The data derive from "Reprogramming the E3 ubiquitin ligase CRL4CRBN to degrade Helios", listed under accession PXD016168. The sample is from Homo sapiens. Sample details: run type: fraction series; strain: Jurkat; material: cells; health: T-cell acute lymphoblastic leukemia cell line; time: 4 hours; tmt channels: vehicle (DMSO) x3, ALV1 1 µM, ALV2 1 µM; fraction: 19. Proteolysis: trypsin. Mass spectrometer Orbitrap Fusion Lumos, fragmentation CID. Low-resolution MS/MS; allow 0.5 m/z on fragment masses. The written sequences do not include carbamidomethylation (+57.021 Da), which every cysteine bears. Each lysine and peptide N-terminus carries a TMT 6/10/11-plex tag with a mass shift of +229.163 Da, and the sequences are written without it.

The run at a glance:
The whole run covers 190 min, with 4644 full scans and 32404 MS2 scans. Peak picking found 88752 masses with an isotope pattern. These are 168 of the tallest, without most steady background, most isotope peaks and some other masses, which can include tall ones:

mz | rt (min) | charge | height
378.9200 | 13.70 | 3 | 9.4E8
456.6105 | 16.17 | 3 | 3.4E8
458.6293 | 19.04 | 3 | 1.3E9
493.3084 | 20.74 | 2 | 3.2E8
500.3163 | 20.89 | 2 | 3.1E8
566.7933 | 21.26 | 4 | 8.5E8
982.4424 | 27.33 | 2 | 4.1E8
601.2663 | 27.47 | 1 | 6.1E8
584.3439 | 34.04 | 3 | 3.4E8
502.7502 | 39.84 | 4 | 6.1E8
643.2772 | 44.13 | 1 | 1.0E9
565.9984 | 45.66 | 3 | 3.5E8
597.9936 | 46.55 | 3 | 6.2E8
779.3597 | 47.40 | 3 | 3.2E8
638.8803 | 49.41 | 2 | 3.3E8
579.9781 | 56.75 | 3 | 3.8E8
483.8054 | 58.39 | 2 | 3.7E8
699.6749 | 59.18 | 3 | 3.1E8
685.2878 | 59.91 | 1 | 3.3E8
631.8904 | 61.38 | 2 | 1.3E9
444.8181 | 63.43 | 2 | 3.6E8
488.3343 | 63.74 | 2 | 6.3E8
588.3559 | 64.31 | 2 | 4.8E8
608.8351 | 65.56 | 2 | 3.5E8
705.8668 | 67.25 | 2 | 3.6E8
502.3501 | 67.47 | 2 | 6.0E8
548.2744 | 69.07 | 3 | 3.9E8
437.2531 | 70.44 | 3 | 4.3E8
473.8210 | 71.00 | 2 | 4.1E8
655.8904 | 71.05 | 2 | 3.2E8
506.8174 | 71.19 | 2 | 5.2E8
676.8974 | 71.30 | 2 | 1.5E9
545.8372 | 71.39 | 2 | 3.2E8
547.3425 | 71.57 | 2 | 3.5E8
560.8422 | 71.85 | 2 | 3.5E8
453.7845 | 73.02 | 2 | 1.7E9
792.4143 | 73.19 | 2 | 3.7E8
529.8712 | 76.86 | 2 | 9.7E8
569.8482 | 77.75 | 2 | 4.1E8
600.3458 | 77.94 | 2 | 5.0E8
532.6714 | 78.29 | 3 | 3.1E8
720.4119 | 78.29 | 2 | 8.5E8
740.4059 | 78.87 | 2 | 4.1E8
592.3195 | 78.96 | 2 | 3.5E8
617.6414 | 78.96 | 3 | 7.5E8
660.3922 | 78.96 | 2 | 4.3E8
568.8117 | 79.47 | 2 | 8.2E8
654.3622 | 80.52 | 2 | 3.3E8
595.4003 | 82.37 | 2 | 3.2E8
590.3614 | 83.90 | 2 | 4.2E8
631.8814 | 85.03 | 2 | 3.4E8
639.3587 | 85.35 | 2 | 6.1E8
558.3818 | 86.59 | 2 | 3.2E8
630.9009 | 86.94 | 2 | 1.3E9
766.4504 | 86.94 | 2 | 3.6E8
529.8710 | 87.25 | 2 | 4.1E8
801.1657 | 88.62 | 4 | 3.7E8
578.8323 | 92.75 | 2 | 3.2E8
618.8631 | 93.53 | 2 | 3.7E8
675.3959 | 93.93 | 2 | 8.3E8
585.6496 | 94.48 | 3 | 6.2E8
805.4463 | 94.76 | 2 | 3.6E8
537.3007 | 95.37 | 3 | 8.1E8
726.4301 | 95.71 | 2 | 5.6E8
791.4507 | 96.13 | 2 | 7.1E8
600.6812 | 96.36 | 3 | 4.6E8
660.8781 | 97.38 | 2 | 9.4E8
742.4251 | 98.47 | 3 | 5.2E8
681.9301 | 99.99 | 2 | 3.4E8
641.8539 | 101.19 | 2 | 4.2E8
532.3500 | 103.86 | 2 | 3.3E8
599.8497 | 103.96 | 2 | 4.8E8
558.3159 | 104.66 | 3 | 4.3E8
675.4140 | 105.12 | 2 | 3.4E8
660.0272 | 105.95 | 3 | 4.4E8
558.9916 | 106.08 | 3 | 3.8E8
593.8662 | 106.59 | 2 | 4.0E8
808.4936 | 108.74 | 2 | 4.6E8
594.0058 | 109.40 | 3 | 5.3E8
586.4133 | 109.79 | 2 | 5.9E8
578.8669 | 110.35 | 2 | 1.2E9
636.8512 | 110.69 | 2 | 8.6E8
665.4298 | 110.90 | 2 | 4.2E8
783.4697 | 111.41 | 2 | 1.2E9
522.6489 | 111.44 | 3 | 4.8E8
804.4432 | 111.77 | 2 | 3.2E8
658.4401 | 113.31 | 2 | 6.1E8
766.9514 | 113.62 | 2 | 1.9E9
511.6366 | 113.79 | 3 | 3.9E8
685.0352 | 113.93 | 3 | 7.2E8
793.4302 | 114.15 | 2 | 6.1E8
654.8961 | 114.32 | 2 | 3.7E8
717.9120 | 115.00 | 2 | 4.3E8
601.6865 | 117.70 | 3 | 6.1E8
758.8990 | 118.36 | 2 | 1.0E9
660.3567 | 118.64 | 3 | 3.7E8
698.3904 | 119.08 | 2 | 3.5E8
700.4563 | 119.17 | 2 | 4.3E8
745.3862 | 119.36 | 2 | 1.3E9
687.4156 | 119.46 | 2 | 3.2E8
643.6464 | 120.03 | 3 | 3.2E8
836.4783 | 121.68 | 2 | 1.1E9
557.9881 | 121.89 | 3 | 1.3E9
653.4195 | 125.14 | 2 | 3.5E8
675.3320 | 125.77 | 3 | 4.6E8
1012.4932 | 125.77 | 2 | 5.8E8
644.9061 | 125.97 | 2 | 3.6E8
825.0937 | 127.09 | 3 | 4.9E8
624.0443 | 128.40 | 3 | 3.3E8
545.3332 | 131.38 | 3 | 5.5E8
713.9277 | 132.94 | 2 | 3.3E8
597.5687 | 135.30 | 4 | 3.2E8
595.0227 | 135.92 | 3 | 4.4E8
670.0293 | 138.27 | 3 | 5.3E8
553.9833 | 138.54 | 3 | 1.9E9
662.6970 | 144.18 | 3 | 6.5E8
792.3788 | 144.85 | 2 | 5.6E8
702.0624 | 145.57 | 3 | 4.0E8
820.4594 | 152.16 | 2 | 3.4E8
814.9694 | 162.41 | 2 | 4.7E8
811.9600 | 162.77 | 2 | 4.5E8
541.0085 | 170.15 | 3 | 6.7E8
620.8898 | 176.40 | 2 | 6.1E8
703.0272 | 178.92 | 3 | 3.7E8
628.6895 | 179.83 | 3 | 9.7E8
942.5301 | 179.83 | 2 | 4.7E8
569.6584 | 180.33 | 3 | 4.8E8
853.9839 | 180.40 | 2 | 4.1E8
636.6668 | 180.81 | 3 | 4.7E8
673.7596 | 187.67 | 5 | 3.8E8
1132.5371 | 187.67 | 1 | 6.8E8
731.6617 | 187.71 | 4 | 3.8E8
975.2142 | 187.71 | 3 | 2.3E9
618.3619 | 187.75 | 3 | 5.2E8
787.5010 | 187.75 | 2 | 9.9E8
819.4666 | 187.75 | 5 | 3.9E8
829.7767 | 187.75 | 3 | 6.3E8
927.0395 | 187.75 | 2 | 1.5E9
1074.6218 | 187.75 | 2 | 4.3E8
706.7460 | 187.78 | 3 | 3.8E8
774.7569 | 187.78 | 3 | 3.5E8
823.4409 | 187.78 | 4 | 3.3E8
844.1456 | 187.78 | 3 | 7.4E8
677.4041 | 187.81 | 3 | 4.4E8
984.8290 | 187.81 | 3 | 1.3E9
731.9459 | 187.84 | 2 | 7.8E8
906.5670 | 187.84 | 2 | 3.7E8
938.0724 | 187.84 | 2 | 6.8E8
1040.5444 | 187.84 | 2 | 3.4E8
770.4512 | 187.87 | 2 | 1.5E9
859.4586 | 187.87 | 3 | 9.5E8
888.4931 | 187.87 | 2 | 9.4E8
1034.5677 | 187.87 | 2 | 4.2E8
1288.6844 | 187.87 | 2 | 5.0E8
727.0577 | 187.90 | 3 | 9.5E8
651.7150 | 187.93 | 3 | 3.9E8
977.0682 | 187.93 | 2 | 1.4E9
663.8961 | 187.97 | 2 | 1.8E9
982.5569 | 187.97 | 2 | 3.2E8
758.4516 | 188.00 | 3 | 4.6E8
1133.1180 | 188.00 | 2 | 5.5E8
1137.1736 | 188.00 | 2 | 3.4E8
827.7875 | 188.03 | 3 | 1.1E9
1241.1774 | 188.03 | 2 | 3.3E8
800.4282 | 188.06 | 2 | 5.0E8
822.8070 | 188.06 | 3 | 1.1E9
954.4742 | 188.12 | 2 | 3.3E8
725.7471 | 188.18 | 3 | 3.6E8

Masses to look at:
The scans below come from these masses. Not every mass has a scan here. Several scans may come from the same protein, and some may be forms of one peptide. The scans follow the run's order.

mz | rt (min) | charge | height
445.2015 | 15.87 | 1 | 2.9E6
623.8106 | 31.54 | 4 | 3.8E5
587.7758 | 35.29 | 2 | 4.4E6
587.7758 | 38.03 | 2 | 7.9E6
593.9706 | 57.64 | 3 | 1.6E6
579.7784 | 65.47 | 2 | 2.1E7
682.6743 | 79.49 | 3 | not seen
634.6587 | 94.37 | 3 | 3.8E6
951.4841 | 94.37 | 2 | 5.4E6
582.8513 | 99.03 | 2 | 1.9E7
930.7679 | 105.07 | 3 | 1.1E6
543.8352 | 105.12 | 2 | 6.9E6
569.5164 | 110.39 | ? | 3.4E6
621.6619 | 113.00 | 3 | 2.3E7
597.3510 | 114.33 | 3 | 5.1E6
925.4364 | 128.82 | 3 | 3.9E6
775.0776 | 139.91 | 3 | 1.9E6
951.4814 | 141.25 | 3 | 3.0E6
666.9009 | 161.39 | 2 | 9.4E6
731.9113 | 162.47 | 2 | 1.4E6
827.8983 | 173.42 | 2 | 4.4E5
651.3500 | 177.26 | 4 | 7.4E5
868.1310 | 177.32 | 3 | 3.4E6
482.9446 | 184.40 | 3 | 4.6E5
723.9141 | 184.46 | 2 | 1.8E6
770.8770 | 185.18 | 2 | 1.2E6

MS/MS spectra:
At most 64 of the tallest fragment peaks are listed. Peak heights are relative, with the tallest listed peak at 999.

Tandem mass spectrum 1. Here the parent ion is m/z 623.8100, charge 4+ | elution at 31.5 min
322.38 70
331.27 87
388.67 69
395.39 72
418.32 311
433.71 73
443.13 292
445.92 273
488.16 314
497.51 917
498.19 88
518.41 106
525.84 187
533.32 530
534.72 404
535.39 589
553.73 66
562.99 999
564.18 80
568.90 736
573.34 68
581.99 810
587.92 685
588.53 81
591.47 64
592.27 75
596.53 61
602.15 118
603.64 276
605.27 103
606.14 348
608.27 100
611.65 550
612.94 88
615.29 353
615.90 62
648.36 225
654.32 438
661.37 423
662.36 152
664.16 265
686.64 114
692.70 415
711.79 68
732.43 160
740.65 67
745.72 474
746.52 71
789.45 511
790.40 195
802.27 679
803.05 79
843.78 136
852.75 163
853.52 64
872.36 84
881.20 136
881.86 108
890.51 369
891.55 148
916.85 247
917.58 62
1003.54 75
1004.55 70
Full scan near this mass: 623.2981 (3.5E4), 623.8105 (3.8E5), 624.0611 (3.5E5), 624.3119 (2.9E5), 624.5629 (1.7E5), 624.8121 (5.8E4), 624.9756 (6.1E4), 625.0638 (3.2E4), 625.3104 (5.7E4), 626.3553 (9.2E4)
Proposed peptides:
1. M(+15.99)TSHPVHQYYLTGAQDGSVR - confident
Source protein: DmX-like protein 2 (DMXL2, Q8TDJ6)
Explained peaks: 331.27 is y_6²⁺, 395.39 is y_8²⁺, 418.32 is y_4, 445.92 is y_9²⁺, 497.51 is b_10³⁺, 518.41 is b_7²⁺, 533.32 is y_5, 568.90 is b_12³⁺, 587.92 is b_13³⁺, 611.65 is b_14³⁺, 654.32 is b_15³⁺, 661.37 is y_6, 662.36 is y_6 iso1, 664.16 is b_9²⁺, 692.70 is b_16³⁺, 732.43 is y_7, 745.72 is b_10²⁺, 789.45 is y_8, 790.40 is y_8 iso1, 802.27 is b_11²⁺, 852.75 is b_12²⁺, 881.20 is b_13²⁺, 890.51 is y_9, 891.55 is y_9 iso1, 916.85 is b_14²⁺, 1003.54 is y_10

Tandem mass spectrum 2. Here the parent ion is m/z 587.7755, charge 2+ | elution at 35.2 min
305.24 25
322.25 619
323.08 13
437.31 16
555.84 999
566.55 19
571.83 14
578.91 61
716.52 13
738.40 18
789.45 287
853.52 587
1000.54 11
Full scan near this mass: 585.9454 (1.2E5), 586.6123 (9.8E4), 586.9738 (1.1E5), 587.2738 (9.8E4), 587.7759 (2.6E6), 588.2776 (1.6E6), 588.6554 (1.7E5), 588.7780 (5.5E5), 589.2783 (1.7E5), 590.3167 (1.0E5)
Proposed peptides:
1. TMM(+15.99)EDFR - possible
2. TM(+15.99)MEDFR - possible
Source protein: Eukaryotic translation initiation factor 3 subunit B (EIF3B, P55884)
Explained peaks, assuming the first: 305.24 is y_2-NH3, 322.25 is y_2, 437.31 is y_3, 578.91 is prec-H2O²⁺, 738.40 is b_4, 853.52 is b_5, 1000.54 is b_6

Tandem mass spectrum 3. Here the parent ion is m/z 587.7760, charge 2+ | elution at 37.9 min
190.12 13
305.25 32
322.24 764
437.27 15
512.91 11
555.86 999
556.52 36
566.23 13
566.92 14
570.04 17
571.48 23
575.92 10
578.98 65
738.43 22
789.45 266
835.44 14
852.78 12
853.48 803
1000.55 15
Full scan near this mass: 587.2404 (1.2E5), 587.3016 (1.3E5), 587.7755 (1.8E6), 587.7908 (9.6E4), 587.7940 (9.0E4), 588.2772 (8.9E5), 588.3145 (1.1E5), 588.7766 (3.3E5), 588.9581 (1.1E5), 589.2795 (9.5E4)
Proposed peptides:
1. TMM(+15.99)EDFR - possible
2. TM(+15.99)MEDFR - possible
Source protein: Eukaryotic translation initiation factor 3 subunit B (EIF3B, P55884)
Explained peaks, assuming the first: 305.25 is y_2-NH3, 322.24 is y_2, 437.27 is y_3, 578.98 is prec-H2O²⁺, 738.43 is b_4, 835.44 is b_5-H2O, 853.48 is b_5, 1000.55 is b_6

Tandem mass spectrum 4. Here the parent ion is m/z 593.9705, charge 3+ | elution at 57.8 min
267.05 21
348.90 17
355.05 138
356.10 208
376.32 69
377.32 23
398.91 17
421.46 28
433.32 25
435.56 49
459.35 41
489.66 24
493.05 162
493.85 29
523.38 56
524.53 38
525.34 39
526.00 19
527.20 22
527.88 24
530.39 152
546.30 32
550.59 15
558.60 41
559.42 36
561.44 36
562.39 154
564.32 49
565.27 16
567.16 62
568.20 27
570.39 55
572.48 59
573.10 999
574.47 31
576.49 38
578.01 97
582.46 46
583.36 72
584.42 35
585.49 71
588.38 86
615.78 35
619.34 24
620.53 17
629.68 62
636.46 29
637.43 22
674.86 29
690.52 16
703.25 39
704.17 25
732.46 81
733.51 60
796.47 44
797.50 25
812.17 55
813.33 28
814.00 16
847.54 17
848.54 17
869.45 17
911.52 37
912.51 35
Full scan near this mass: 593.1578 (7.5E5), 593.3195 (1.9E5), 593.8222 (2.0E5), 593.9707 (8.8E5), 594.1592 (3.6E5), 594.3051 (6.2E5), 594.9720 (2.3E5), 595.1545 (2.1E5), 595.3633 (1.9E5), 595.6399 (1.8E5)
Proposed peptides:
1. NGMSLHDCLM(+15.99)K - confident
Source protein: RAF proto-oncogene serine/threonine-protein kinase (RAF1, P04049)
Explained peaks: 376.32 is y_1, 377.32 is y_1 iso1, 493.05 is b_7²⁺, 523.38 is y_2, 573.10 is b_8²⁺, 588.38 is prec-H2O³⁺, 636.46 is y_3, 732.46 is b_5, 796.47 is y_4, 797.50 is y_4 iso1, 869.45 is b_6, 911.52 is y_5

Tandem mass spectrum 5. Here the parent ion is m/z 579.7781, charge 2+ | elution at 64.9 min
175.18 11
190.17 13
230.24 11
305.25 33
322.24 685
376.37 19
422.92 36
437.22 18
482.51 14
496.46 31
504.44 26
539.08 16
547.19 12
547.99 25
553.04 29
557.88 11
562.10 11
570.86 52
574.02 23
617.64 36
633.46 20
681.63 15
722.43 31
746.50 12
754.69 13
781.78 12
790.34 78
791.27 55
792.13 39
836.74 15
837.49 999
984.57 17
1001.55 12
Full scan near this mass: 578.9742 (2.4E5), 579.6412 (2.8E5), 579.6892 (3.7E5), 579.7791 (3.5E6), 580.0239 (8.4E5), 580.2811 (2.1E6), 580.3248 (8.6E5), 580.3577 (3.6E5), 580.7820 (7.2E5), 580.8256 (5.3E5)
Proposed peptides:
1. TMMEDFR - probable
Source protein: Eukaryotic translation initiation factor 3 subunit B (EIF3B, P55884)
Explained peaks: 305.25 is y_2-NH3, 322.24 is y_2, 570.86 is prec-H2O²⁺, 722.43 is b_4, 837.49 is b_5

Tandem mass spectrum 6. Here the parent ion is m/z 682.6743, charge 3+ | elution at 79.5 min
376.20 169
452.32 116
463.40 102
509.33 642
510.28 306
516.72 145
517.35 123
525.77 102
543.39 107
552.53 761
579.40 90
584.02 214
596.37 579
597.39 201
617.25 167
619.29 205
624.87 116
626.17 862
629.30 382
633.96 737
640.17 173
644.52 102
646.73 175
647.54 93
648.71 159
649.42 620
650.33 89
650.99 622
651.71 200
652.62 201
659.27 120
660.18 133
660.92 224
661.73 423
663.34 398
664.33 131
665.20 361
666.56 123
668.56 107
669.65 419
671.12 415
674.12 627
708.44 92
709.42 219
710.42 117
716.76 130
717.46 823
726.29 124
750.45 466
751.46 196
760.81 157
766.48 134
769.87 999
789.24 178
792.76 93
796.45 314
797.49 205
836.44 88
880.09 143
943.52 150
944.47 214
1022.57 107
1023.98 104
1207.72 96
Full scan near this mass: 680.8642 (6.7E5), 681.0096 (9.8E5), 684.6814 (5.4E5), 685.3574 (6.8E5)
Proposed peptides:
1. SSTSASPQGAFSLSGYNR - probable
Source protein: SH3 domain-binding protein 2 (SH3BP2, P78314)
Explained peaks: 452.32 is y_3, 509.33 is y_4, 516.72 is b_9²⁺, 543.39 is b_10-H2O²⁺, 552.53 is b_10²⁺, 596.37 is y_5, 597.39 is y_5 iso1, 626.17 is b_11²⁺, 663.34 is b_5, 664.33 is b_5 iso1, 669.65 is b_12²⁺, 709.42 is y_6, 710.42 is y_6 iso1, 750.45 is b_6, 751.46 is b_6 iso1, 769.87 is b_14²⁺, 796.45 is y_7, 797.49 is y_7 iso1, 943.52 is y_8

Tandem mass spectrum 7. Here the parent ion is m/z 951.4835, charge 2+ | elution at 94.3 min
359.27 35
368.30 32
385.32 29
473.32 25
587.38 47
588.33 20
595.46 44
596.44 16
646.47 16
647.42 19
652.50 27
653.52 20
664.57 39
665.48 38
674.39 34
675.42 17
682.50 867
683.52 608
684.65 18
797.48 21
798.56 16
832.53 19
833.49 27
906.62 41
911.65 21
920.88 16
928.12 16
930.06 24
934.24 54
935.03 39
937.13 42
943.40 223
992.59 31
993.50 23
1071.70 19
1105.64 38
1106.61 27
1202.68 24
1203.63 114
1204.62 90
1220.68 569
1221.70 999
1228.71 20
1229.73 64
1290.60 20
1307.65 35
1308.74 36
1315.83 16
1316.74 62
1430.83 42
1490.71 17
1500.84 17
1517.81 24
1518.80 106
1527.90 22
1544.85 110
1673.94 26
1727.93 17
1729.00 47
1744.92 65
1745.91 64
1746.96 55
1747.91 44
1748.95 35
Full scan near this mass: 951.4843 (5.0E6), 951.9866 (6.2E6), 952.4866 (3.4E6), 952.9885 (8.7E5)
Proposed peptides:
1. ENNSGTCLDSPLPLR - confident
Source protein: Flap endonuclease GEN homolog 1 (GEN1, Q17RS7)
Explained peaks: 359.27 is b_1, 368.30 is y_3-NH3, 385.32 is y_3, 473.32 is b_2, 587.38 is b_3, 588.33 is b_3 iso1, 595.46 is y_5, 596.44 is y_5 iso1, 664.57 is y_6-H2O, 674.39 is b_4, 675.42 is b_4 iso1, 682.50 is y_6, 797.48 is y_7, 832.53 is b_6, 943.40 is prec-NH3²⁺, 992.59 is b_7, 993.50 is b_7 iso1, 1105.64 is b_8, 1106.61 is b_8 iso1, 1202.68 is b_9-H2O, 1203.63 is b_9-NH3, 1204.62 is b_9-NH3 iso1, 1220.68 is b_9, 1228.71 is y_11, 1290.60 is b_10-NH3, 1307.65 is b_10, 1517.81 is b_12, 1727.93 is b_14

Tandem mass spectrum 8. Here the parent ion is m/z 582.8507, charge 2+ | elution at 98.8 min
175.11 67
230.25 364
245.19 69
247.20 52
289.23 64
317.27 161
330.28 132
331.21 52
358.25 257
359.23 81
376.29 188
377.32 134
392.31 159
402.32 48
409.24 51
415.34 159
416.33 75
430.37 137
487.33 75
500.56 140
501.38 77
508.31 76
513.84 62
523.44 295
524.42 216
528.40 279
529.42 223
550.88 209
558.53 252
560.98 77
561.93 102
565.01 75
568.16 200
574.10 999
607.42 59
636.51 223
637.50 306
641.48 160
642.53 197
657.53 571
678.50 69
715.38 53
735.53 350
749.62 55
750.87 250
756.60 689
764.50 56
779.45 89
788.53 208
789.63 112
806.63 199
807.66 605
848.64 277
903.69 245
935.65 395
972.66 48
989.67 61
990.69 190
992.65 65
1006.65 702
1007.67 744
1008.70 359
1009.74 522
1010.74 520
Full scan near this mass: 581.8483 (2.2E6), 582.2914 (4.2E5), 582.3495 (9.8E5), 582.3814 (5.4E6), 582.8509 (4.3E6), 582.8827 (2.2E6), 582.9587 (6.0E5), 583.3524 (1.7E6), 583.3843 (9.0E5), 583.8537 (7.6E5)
Proposed peptides:
1. SLGAVVFSR - confident
Source protein: Protein Mis18-beta (OIP5, O43482)
Explained peaks: 175.11 is y_1, 245.19 is y_2-NH3, 289.23 is a_1, 317.27 is b_1, 392.31 is y_3-NH3, 402.32 is a_2, 409.24 is y_3, 430.37 is b_2, 487.33 is b_3, 508.31 is y_4, 558.53 is b_4, 574.10 is prec-H2O²⁺, 607.42 is y_5, 657.53 is b_5, 678.50 is y_6, 735.53 is y_7, 756.60 is b_6, 848.64 is y_8, 903.69 is b_7, 972.66 is b_8-H2O, 990.69 is b_8

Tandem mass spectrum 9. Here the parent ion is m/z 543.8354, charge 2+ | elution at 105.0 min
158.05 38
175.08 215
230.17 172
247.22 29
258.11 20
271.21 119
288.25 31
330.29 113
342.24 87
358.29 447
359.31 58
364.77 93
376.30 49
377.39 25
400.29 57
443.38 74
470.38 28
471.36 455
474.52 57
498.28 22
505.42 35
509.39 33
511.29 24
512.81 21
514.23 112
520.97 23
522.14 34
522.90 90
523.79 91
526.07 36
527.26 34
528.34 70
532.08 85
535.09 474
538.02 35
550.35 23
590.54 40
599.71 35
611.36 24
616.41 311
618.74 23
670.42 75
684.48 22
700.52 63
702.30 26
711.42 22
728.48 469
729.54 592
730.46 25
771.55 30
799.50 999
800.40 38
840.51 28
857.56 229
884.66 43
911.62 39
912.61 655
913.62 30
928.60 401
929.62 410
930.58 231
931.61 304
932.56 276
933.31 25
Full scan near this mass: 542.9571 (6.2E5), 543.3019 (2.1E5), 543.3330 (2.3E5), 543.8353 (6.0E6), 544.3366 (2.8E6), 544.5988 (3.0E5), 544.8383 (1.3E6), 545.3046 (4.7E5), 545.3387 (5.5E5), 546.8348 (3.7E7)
Proposed peptides:
1. QIAWALR - probable
Source protein: Exocyst complex component 1 (EXOC1, Q9NV70)
Explained peaks: 158.05 is y_1-NH3, 175.08 is y_1, 271.21 is y_2-NH3, 288.25 is y_2, 330.29 is a_1, 342.24 is y_3-NH3, 358.29 is b_1, 359.31 is y_3, 443.38 is a_2, 471.36 is b_2, 528.34 is y_4-NH3, 535.09 is prec-H2O²⁺, 616.41 is y_5, 700.52 is a_4, 711.42 is b_4-NH3, 728.48 is b_4, 729.54 is y_6, 730.46 is y_6 iso1, 771.55 is a_5, 799.50 is b_5, 800.40 is b_5 iso1, 912.61 is b_6, 913.62 is b_6 iso1

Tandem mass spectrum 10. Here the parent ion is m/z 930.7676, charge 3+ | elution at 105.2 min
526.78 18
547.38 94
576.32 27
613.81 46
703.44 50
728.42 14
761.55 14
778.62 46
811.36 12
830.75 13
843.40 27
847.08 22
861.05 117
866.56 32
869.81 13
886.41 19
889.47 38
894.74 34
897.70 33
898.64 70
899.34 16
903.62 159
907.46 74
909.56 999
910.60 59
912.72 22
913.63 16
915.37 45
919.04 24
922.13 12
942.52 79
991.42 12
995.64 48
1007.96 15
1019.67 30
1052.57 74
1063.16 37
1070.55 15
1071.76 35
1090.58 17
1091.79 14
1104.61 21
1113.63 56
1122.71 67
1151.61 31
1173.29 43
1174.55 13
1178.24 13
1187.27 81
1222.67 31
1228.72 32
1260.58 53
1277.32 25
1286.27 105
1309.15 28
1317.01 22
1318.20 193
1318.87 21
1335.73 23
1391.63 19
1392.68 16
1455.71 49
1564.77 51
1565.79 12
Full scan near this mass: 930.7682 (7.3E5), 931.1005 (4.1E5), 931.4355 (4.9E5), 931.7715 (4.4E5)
Proposed peptides:
1. TTDGVYEGVAIGGDRYPGSTFM(+15.99)DH - confident
Source protein: ATP-citrate synthase (ACLY, P53396)
Explained peaks: 547.38 is b_3, 613.81 is y_10²⁺, 703.44 is b_5, 861.05 is b_15²⁺ or y_16-H2O²⁺, 866.56 is b_6, 898.64 is y_17²⁺, 907.46 is y_8, 942.52 is b_16²⁺, 995.64 is b_7, 1019.67 is b_18²⁺, 1052.57 is b_8, 1063.16 is b_19²⁺, 1104.61 is b_20-H2O²⁺, 1122.71 is y_21²⁺, 1151.61 is b_9, 1187.27 is b_21²⁺, 1222.67 is b_10, 1260.58 is b_22²⁺, 1309.15 is b_23-H2O²⁺, 1318.20 is b_23²⁺, 1335.73 is b_11, 1455.71 is y_13, 1564.77 is b_14, 1565.79 is b_14 iso1

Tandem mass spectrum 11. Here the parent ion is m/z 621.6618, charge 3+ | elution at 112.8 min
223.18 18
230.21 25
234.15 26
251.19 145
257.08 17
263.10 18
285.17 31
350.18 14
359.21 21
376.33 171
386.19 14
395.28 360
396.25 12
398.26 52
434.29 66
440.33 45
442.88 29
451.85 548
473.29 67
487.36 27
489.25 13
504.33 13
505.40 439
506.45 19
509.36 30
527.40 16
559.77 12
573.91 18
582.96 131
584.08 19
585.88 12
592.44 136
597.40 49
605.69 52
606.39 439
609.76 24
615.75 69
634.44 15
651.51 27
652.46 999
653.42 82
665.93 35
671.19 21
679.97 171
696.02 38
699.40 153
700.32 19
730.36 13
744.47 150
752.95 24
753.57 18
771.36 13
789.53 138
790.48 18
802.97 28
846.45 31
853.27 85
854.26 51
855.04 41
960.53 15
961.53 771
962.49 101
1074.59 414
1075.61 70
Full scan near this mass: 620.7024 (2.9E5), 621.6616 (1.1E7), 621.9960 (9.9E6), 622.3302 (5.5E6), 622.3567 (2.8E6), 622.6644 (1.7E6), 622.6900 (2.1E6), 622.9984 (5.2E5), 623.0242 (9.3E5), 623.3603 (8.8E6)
Proposed peptides:
1. ENPEFDLHFEK - confident
Source protein: Exocyst complex component 1 (EXOC1, Q9NV70)
Explained peaks: 376.33 is y_1, 395.28 is y_4²⁺, 442.88 is y_5-H2O²⁺, 451.85 is y_5²⁺, 473.29 is b_2, 487.36 is y_2-H2O, 505.40 is y_2, 506.45 is y_2 iso1, 509.36 is y_6²⁺, 582.96 is y_7²⁺, 597.40 is b_8-H2O²⁺, 606.39 is b_8²⁺, 615.75 is prec-H2O³⁺, 652.46 is y_3, 653.42 is y_3 iso1, 679.97 is b_9²⁺, 696.02 is y_9²⁺, 699.40 is b_4, 700.32 is b_4 iso1, 752.95 is y_10²⁺, 789.53 is y_4, 790.48 is y_4 iso1, 846.45 is b_5, 961.53 is b_6, 962.49 is b_6 iso1, 1074.59 is b_7, 1075.61 is b_7 iso1

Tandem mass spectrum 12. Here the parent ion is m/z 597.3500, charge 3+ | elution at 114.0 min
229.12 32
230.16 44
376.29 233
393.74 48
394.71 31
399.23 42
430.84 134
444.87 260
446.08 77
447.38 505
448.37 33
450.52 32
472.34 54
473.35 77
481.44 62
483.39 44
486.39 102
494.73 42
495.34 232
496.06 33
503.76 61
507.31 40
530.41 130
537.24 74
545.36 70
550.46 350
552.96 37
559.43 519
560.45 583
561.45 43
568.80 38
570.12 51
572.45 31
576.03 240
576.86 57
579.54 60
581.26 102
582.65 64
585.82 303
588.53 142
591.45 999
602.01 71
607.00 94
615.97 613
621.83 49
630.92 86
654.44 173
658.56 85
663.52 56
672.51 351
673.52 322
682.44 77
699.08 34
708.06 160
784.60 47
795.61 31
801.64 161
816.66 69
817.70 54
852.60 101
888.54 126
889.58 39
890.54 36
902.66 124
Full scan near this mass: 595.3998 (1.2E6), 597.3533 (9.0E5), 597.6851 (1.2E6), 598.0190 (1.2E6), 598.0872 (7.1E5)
Proposed peptides:
1. YNFPHTQLLAK - confident
Source protein: tRNA (cytosine(38)-C(5))-methyltransferase (TRDMT1, O14717)
Explained peaks: 376.29 is y_1, 444.87 is b_5²⁺, 447.38 is y_2, 448.37 is y_2 iso1, 486.39 is b_6-H2O²⁺, 495.34 is b_6²⁺, 507.31 is b_2, 550.46 is b_7-H2O²⁺, 559.43 is b_7²⁺, 560.45 is y_3, 561.45 is y_3 iso1, 591.45 is prec-H2O³⁺, 607.00 is b_8-H2O²⁺, 615.97 is b_8²⁺, 654.44 is b_3, 672.51 is b_9²⁺, 673.52 is y_4, 708.06 is b_10²⁺, 784.60 is y_5-NH3, 801.64 is y_5, 888.54 is b_5, 889.58 is b_5 iso1, 902.66 is y_6

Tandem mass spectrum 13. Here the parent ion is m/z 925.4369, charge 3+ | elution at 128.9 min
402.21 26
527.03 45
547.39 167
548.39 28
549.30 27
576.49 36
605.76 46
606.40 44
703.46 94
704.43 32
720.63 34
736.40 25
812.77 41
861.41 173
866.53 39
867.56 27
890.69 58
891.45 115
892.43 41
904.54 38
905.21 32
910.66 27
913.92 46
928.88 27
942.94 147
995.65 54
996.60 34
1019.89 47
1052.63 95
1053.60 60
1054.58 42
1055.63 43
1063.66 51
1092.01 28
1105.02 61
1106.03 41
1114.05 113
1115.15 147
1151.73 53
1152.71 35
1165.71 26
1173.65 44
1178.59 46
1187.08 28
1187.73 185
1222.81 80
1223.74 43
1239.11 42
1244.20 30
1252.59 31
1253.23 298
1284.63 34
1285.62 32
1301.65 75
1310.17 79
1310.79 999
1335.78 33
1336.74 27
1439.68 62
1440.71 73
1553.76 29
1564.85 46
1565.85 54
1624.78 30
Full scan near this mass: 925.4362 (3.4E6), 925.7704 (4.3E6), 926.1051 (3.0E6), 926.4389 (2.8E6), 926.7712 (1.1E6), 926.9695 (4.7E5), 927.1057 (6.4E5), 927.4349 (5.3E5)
Compared with scan 10, the neutral mass is about 15.99 Da lighter. The peaks in common include that scan's b_6, b_7, b_8, b_9, b_11, b_14, b_16²⁺ and b_21²⁺. Shifted by that mass, divided by the ion's charge: that scan's b_23²⁺ to 1310.17, y_8 to 891.45, y_13 to 1439.68, y_17²⁺ to 890.69.
Proposed peptides:
1. TTDGVYEGVAIGGDRYPGSTFMDH - confident
Source protein: ATP-citrate synthase (ACLY, P53396)
Explained peaks: 402.21 is y_3, 547.39 is b_3, 548.39 is b_3 iso1, 703.46 is b_5, 704.43 is b_5 iso1, 720.63 is y_13²⁺, 861.41 is b_15²⁺, 866.53 is b_6, 867.56 is b_6 iso1, 890.69 is y_17²⁺, 891.45 is y_8, 892.43 is y_8 iso1, 942.94 is b_16²⁺, 995.65 is b_7, 996.60 is b_7 iso1, 1052.63 is b_8, 1053.60 is b_8 iso1, 1151.73 is b_9, 1152.71 is b_9 iso1, 1187.08 is b_21²⁺, 1222.81 is y_23²⁺ or b_10, 1310.17 is b_23²⁺, 1335.78 is b_11, 1336.74 is b_11 iso1, 1439.68 is y_13, 1564.85 is b_14, 1565.85 is b_14 iso1

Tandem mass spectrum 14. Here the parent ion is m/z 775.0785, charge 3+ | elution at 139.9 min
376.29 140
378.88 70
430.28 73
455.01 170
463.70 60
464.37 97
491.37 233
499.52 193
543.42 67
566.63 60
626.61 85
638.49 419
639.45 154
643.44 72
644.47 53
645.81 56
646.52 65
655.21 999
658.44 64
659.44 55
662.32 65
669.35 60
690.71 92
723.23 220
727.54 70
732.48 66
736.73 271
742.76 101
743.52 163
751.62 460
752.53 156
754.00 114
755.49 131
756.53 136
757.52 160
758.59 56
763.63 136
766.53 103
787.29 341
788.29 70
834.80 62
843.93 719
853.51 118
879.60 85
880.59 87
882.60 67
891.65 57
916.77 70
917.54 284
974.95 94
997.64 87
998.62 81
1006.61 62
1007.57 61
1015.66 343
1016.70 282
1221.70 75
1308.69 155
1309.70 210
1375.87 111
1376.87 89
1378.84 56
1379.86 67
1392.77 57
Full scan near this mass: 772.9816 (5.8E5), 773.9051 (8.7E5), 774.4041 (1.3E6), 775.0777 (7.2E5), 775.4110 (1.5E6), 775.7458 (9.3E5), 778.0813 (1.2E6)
Proposed peptides:
1. HLYISTAPCGDGALFDK - confident
Source protein: Double-stranded RNA-specific adenosine deaminase (ADAR, P55265)
Explained peaks: 376.29 is y_1, 378.88 is b_4²⁺, 491.37 is y_2, 638.49 is y_3, 639.45 is y_3 iso1, 643.44 is b_3, 655.21 is y_10²⁺, 690.71 is y_11²⁺, 723.23 is b_11²⁺, 751.62 is b_12²⁺ or y_4, 756.53 is b_4, 787.29 is b_13²⁺, 879.60 is y_6, 974.95 is b_16²⁺, 997.64 is b_7-H2O, 1015.66 is b_7, 1016.70 is b_7 iso1, 1308.69 is y_10, 1379.86 is y_11

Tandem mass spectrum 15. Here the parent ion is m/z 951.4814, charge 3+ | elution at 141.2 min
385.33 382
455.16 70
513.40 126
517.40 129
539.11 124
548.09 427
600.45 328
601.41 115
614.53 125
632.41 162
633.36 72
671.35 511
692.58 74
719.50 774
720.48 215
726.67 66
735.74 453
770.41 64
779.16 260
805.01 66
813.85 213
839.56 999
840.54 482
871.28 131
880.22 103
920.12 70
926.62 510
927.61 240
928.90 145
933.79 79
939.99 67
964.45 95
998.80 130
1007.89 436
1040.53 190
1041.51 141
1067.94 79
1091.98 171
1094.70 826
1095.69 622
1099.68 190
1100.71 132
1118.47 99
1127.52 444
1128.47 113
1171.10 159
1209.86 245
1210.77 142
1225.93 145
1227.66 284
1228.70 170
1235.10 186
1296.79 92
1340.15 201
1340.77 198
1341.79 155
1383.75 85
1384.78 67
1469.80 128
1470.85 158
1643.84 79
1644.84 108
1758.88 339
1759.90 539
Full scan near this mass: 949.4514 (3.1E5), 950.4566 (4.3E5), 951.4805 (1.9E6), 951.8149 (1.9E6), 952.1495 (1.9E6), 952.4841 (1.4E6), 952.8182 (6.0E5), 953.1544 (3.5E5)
Proposed peptides:
1. STVDSPPWQLESSDPASPAASQPLR - confident
Source protein: Protein Daple (CCDC88C, Q9P219)
Explained peaks: 385.33 is y_3, 513.40 is y_4, 517.40 is b_3, 548.09 is y_11²⁺, 600.45 is y_5, 601.41 is y_5 iso1, 614.53 is b_9²⁺ or b_4-H2O, 632.41 is b_4, 633.36 is b_4 iso1, 671.35 is y_6, 692.58 is y_14²⁺, 719.50 is b_5, 720.48 is b_5 iso1, 779.16 is b_12²⁺, 813.85 is y_16²⁺ or b_13-H2O²⁺, 839.56 is y_8, 840.54 is y_8 iso1, 871.28 is b_14-H2O²⁺, 880.22 is b_14²⁺, 926.62 is y_9, 927.61 is y_9 iso1, 928.90 is b_15²⁺, 964.45 is b_16²⁺, 998.80 is b_17-H2O²⁺, 1007.89 is b_17²⁺, 1067.94 is y_20²⁺, 1091.98 is b_19²⁺, 1094.70 is y_11, 1095.69 is y_11 iso1, 1099.68 is b_8, 1100.71 is b_8 iso1, 1127.52 is b_20²⁺, 1209.86 is y_12 or y_23-NH3²⁺, 1225.93 is b_22-H2O²⁺, 1227.66 is b_9, 1228.70 is b_9 iso1, 1296.79 is y_13, 1340.15 is b_24²⁺, 1340.77 is b_10, 1341.79 is b_10 iso1, 1383.75 is y_14, 1384.78 is y_14 iso1, 1469.80 is b_11, 1643.84 is b_13, 1758.88 is b_14

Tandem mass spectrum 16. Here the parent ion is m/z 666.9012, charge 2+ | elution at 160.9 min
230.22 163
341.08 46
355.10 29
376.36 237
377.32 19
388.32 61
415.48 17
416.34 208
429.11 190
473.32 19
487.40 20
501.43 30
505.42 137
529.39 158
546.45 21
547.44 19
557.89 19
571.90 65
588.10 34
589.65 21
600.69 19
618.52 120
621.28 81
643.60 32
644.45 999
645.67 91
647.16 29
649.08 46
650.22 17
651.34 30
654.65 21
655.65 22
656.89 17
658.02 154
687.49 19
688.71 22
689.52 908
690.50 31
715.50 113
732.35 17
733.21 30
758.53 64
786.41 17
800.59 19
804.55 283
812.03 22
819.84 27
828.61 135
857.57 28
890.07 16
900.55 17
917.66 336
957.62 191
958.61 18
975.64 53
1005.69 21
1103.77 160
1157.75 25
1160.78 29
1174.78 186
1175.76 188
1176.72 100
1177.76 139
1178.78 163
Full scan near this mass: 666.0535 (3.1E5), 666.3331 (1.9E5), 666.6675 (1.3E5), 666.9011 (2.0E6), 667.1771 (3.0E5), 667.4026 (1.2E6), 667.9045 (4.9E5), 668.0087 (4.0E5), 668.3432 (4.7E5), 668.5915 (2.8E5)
Proposed peptides:
1. WLDALEK - confident
Source protein: INO80 complex subunit B (INO80B, Q9C086)
Explained peaks: 376.36 is y_1, 377.32 is y_1 iso1, 388.32 is a_1, 416.34 is b_1, 501.43 is a_2, 505.42 is y_2, 529.39 is b_2, 618.52 is y_3, 644.45 is b_3, 658.02 is prec-H2O²⁺, 689.52 is y_4, 690.50 is y_4 iso1, 715.50 is b_4, 804.55 is y_5, 828.61 is b_5, 917.66 is y_6, 957.62 is b_6, 958.61 is b_6 iso1

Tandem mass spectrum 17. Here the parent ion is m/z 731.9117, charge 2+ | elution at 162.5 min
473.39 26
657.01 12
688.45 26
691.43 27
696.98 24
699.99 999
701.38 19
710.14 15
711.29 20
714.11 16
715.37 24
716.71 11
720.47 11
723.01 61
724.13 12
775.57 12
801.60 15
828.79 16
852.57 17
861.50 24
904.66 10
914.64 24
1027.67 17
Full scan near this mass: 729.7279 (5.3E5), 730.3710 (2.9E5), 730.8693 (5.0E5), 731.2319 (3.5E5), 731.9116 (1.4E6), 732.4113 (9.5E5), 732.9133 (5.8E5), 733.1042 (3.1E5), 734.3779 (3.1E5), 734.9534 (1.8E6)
Proposed peptides:
1. DTLELLLM(+15.99)NR - probable
Source protein: Ankyrin repeat domain-containing protein 49 (ANKRD49, Q8WVL7)
Explained peaks: 688.45 is b_4, 723.01 is prec-H2O²⁺, 914.64 is b_6

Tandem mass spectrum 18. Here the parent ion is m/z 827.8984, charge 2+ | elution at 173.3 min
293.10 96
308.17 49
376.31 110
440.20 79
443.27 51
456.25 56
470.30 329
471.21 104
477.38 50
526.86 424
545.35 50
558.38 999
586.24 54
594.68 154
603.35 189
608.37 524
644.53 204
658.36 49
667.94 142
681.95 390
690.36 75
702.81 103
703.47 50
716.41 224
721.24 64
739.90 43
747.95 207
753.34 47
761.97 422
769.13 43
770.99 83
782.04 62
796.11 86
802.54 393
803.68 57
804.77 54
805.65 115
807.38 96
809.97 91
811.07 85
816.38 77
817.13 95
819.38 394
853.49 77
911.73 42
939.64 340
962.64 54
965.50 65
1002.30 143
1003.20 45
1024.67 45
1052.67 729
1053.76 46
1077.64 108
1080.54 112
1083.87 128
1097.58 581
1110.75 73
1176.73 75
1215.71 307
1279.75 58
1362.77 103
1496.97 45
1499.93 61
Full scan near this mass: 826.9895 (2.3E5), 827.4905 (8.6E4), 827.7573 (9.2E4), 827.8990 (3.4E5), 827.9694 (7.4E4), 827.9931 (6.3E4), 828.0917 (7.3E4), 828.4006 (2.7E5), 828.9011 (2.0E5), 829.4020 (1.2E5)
Proposed peptides:
1. NVDPFHIYFCN - confident
Source protein: tRNA methyltransferase 10 homolog C (TRMT10C, Q7L0Y3)
Explained peaks: 293.10 is y_2, 440.20 is y_3, 443.27 is b_2, 470.30 is b_6²⁺, 526.86 is b_7²⁺, 558.38 is b_3, 586.24 is y_4-NH3, 603.35 is y_4, 608.37 is b_8²⁺, 681.95 is b_9²⁺, 716.41 is y_5, 761.97 is b_10²⁺, 802.54 is b_5, 803.68 is b_5 iso1, 819.38 is prec-H2O²⁺, 853.49 is y_6, 939.64 is b_6, 1024.67 is a_7, 1052.67 is b_7, 1053.76 is b_7 iso1, 1080.54 is y_8-NH3, 1097.58 is y_8, 1215.71 is b_8, 1362.77 is b_9

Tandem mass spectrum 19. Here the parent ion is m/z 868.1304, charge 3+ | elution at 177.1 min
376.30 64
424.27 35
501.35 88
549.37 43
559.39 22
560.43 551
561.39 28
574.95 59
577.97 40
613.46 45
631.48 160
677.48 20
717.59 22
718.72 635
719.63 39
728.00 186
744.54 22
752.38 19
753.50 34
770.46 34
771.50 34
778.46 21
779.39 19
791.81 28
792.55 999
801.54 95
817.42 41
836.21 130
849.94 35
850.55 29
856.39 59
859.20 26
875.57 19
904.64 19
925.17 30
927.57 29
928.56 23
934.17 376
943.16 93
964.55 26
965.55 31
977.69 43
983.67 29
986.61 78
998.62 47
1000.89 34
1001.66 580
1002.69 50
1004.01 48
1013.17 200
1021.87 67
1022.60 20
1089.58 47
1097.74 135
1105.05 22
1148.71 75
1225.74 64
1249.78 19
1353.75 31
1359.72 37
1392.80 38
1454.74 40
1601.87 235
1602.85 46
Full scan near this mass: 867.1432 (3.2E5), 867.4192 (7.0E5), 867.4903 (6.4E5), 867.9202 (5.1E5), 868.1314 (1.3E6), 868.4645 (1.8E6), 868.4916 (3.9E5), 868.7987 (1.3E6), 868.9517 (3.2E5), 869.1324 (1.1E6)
Proposed peptides:
1. FQYCVAVGAQTFPSVSAPSK - confident
Source protein: Double-stranded RNA-specific adenosine deaminase (ADAR, P55265)
Explained peaks: 376.30 is y_1, 501.35 is y_8²⁺, 560.43 is y_3, 561.39 is y_3 iso1, 574.95 is y_9²⁺, 631.48 is y_4, 677.48 is b_10²⁺, 718.72 is y_5 or b_11-H2O²⁺, 728.00 is b_11²⁺, 744.54 is y_13-H2O²⁺, 753.50 is y_13²⁺, 792.55 is b_12-H2O²⁺, 801.54 is b_12²⁺, 849.94 is b_13²⁺, 904.64 is y_7, 927.57 is b_5, 934.17 is b_15-H2O²⁺, 943.16 is b_15²⁺, 977.69 is b_16-H2O²⁺, 983.67 is y_8-H2O, 986.61 is b_16²⁺, 998.62 is b_6, 1001.66 is y_8, 1002.69 is y_8 iso1, 1013.17 is b_17-H2O²⁺, 1097.74 is b_7, 1148.71 is y_9, 1225.74 is b_9, 1249.78 is y_10, 1353.75 is b_10, 1454.74 is b_11, 1601.87 is b_12, 1602.85 is b_12 iso1

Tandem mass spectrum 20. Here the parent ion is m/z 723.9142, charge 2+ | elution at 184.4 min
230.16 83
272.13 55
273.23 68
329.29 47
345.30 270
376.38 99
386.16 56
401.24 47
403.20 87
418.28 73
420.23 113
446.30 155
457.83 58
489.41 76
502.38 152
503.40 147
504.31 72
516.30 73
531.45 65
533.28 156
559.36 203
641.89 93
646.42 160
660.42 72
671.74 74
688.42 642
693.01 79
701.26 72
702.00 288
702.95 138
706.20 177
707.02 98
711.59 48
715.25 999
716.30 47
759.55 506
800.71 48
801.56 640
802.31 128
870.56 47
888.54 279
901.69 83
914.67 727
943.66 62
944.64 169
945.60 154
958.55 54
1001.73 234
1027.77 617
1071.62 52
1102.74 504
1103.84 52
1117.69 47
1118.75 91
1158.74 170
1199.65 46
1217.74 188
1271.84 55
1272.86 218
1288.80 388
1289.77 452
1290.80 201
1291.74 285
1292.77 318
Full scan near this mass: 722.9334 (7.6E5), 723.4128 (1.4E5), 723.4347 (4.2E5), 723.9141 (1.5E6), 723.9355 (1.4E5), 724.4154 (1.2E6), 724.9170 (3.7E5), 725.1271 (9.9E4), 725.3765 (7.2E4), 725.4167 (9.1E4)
Proposed peptides:
1. DTLELLLMNR - confident
Source protein: Ankyrin repeat domain-containing protein 49 (ANKRD49, Q8WVL7)
Explained peaks: 272.13 is y_2-NH3, 345.30 is b_1, 403.20 is y_3-NH3, 418.28 is a_2, 420.23 is y_3, 446.30 is b_2, 516.30 is y_4-NH3, 531.45 is a_3, 533.28 is y_4, 559.36 is b_3, 646.42 is y_5, 660.42 is a_4, 688.42 is b_4, 715.25 is prec-H2O²⁺, 759.55 is y_6, 801.56 is b_5, 870.56 is y_7-H2O, 888.54 is y_7, 914.67 is b_6, 1001.73 is y_8, 1027.77 is b_7, 1102.74 is y_9, 1103.84 is y_9 iso1, 1158.74 is b_8, 1272.86 is b_9

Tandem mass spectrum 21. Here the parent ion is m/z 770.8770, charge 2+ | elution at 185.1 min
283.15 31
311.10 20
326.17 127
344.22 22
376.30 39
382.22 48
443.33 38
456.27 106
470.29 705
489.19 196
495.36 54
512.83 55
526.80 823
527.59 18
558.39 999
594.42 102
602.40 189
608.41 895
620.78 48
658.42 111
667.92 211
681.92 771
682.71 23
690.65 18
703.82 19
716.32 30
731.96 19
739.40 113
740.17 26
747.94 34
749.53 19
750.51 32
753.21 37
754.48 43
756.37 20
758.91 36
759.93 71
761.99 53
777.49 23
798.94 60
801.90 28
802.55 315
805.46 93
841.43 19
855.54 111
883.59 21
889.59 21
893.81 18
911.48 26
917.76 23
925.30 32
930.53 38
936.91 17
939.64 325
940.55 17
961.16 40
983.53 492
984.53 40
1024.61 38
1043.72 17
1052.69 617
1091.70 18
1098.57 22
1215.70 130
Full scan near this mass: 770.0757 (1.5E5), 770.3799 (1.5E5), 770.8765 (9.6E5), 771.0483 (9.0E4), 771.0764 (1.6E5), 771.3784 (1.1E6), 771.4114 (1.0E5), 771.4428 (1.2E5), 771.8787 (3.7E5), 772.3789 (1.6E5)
Relative to scan 18, this peptide measures about 114.04 Da lighter. Recurring here: scan 18's b_5, b_6, b_6²⁺, b_7, b_7²⁺, b_8, b_8²⁺ and b_9²⁺. Moved by the same mass: scan 18's y_3 to 326.17 (y_2 here), y_4 to 489.19 (y_3 here), y_5 to 602.40 (y_4 here), y_6 to 739.40 (y_5 here), y_8 to 983.53 (y_7 here).
Proposed peptides:
1. NVDPFHIYFC - confident
Source protein: tRNA methyltransferase 10 homolog C (TRMT10C, Q7L0Y3)
Explained peaks: 326.17 is y_2, 344.22 is b_1, 443.33 is b_2, 470.29 is b_6²⁺, 489.19 is y_3, 526.80 is b_7²⁺, 558.39 is b_3, 602.40 is y_4, 608.41 is b_8²⁺, 681.92 is b_9²⁺, 739.40 is y_5, 761.99 is prec-H2O²⁺, 802.55 is b_5, 939.64 is b_6, 940.55 is b_6 iso1, 983.53 is y_7, 984.53 is y_7 iso1, 1024.61 is a_7, 1052.69 is b_7, 1098.57 is y_8, 1215.70 is b_8

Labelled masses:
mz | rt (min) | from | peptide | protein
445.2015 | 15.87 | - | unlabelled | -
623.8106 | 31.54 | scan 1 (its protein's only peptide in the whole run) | M(+15.99)TSHPVHQYYLTGAQDGSVR | DMXL2 (rests on one peptide)
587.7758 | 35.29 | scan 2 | TMM(+15.99)EDFR (site uncertain) | EIF3B
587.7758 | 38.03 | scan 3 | TMM(+15.99)EDFR (site uncertain) | EIF3B
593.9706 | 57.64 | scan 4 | NGMSLHDCLM(+15.99)K | RAF1
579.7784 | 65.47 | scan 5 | TMMEDFR | EIF3B
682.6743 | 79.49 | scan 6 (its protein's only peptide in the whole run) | SSTSASPQGAFSLSGYNR | SH3BP2 (rests on one peptide)
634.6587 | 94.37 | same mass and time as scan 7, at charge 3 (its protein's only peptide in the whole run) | ENNSGTCLDSPLPLR | GEN1 (rests on one peptide)
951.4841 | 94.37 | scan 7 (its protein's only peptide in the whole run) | ENNSGTCLDSPLPLR | GEN1 (rests on one peptide)
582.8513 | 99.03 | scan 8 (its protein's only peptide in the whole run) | SLGAVVFSR | OIP5 (rests on one peptide)
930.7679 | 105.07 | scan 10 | TTDGVYEGVAIGGDRYPGSTFM(+15.99)DH | ACLY
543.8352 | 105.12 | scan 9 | QIAWALR | EXOC1
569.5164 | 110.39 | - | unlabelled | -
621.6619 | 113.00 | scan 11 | ENPEFDLHFEK | EXOC1
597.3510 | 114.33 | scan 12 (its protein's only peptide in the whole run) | YNFPHTQLLAK | TRDMT1 (rests on one peptide)
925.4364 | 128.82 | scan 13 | TTDGVYEGVAIGGDRYPGSTFMDH | ACLY
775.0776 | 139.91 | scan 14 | HLYISTAPCGDGALFDK | ADAR
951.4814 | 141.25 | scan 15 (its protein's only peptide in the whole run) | STVDSPPWQLESSDPASPAASQPLR | CCDC88C (rests on one peptide)
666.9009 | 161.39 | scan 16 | WLDALEK | INO80B
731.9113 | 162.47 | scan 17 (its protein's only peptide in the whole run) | DTLELLLM(+15.99)NR | ANKRD49 (rests on one peptide)
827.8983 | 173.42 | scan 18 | NVDPFHIYFCN | TRMT10C
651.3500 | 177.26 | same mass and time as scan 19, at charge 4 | FQYCVAVGAQTFPSVSAPSK | ADAR
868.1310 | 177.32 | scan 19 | FQYCVAVGAQTFPSVSAPSK | ADAR
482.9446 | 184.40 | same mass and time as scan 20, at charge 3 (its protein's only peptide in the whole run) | DTLELLLMNR | ANKRD49 (rests on one peptide)
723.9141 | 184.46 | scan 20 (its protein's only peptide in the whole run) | DTLELLLMNR | ANKRD49 (rests on one peptide)
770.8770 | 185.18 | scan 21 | NVDPFHIYFC | TRMT10C

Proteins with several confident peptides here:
- Scans 9 and 11: 2 peptides of Exocyst complex component 1 (EXOC1, Q9NV70). These scans cover residues 67-73 and 86-96 of its 894 residues.
- Scans 14 and 19: 2 peptides of Double-stranded RNA-specific adenosine deaminase (ADAR, P55265). These scans cover residues 646-665 and 958-974 of its 1226 residues.
- Scans 18 and 21: 2 peptides of tRNA methyltransferase 10 homolog C (TRMT10C, Q7L0Y3). These scans cover residues 237-247 of its 403 residues.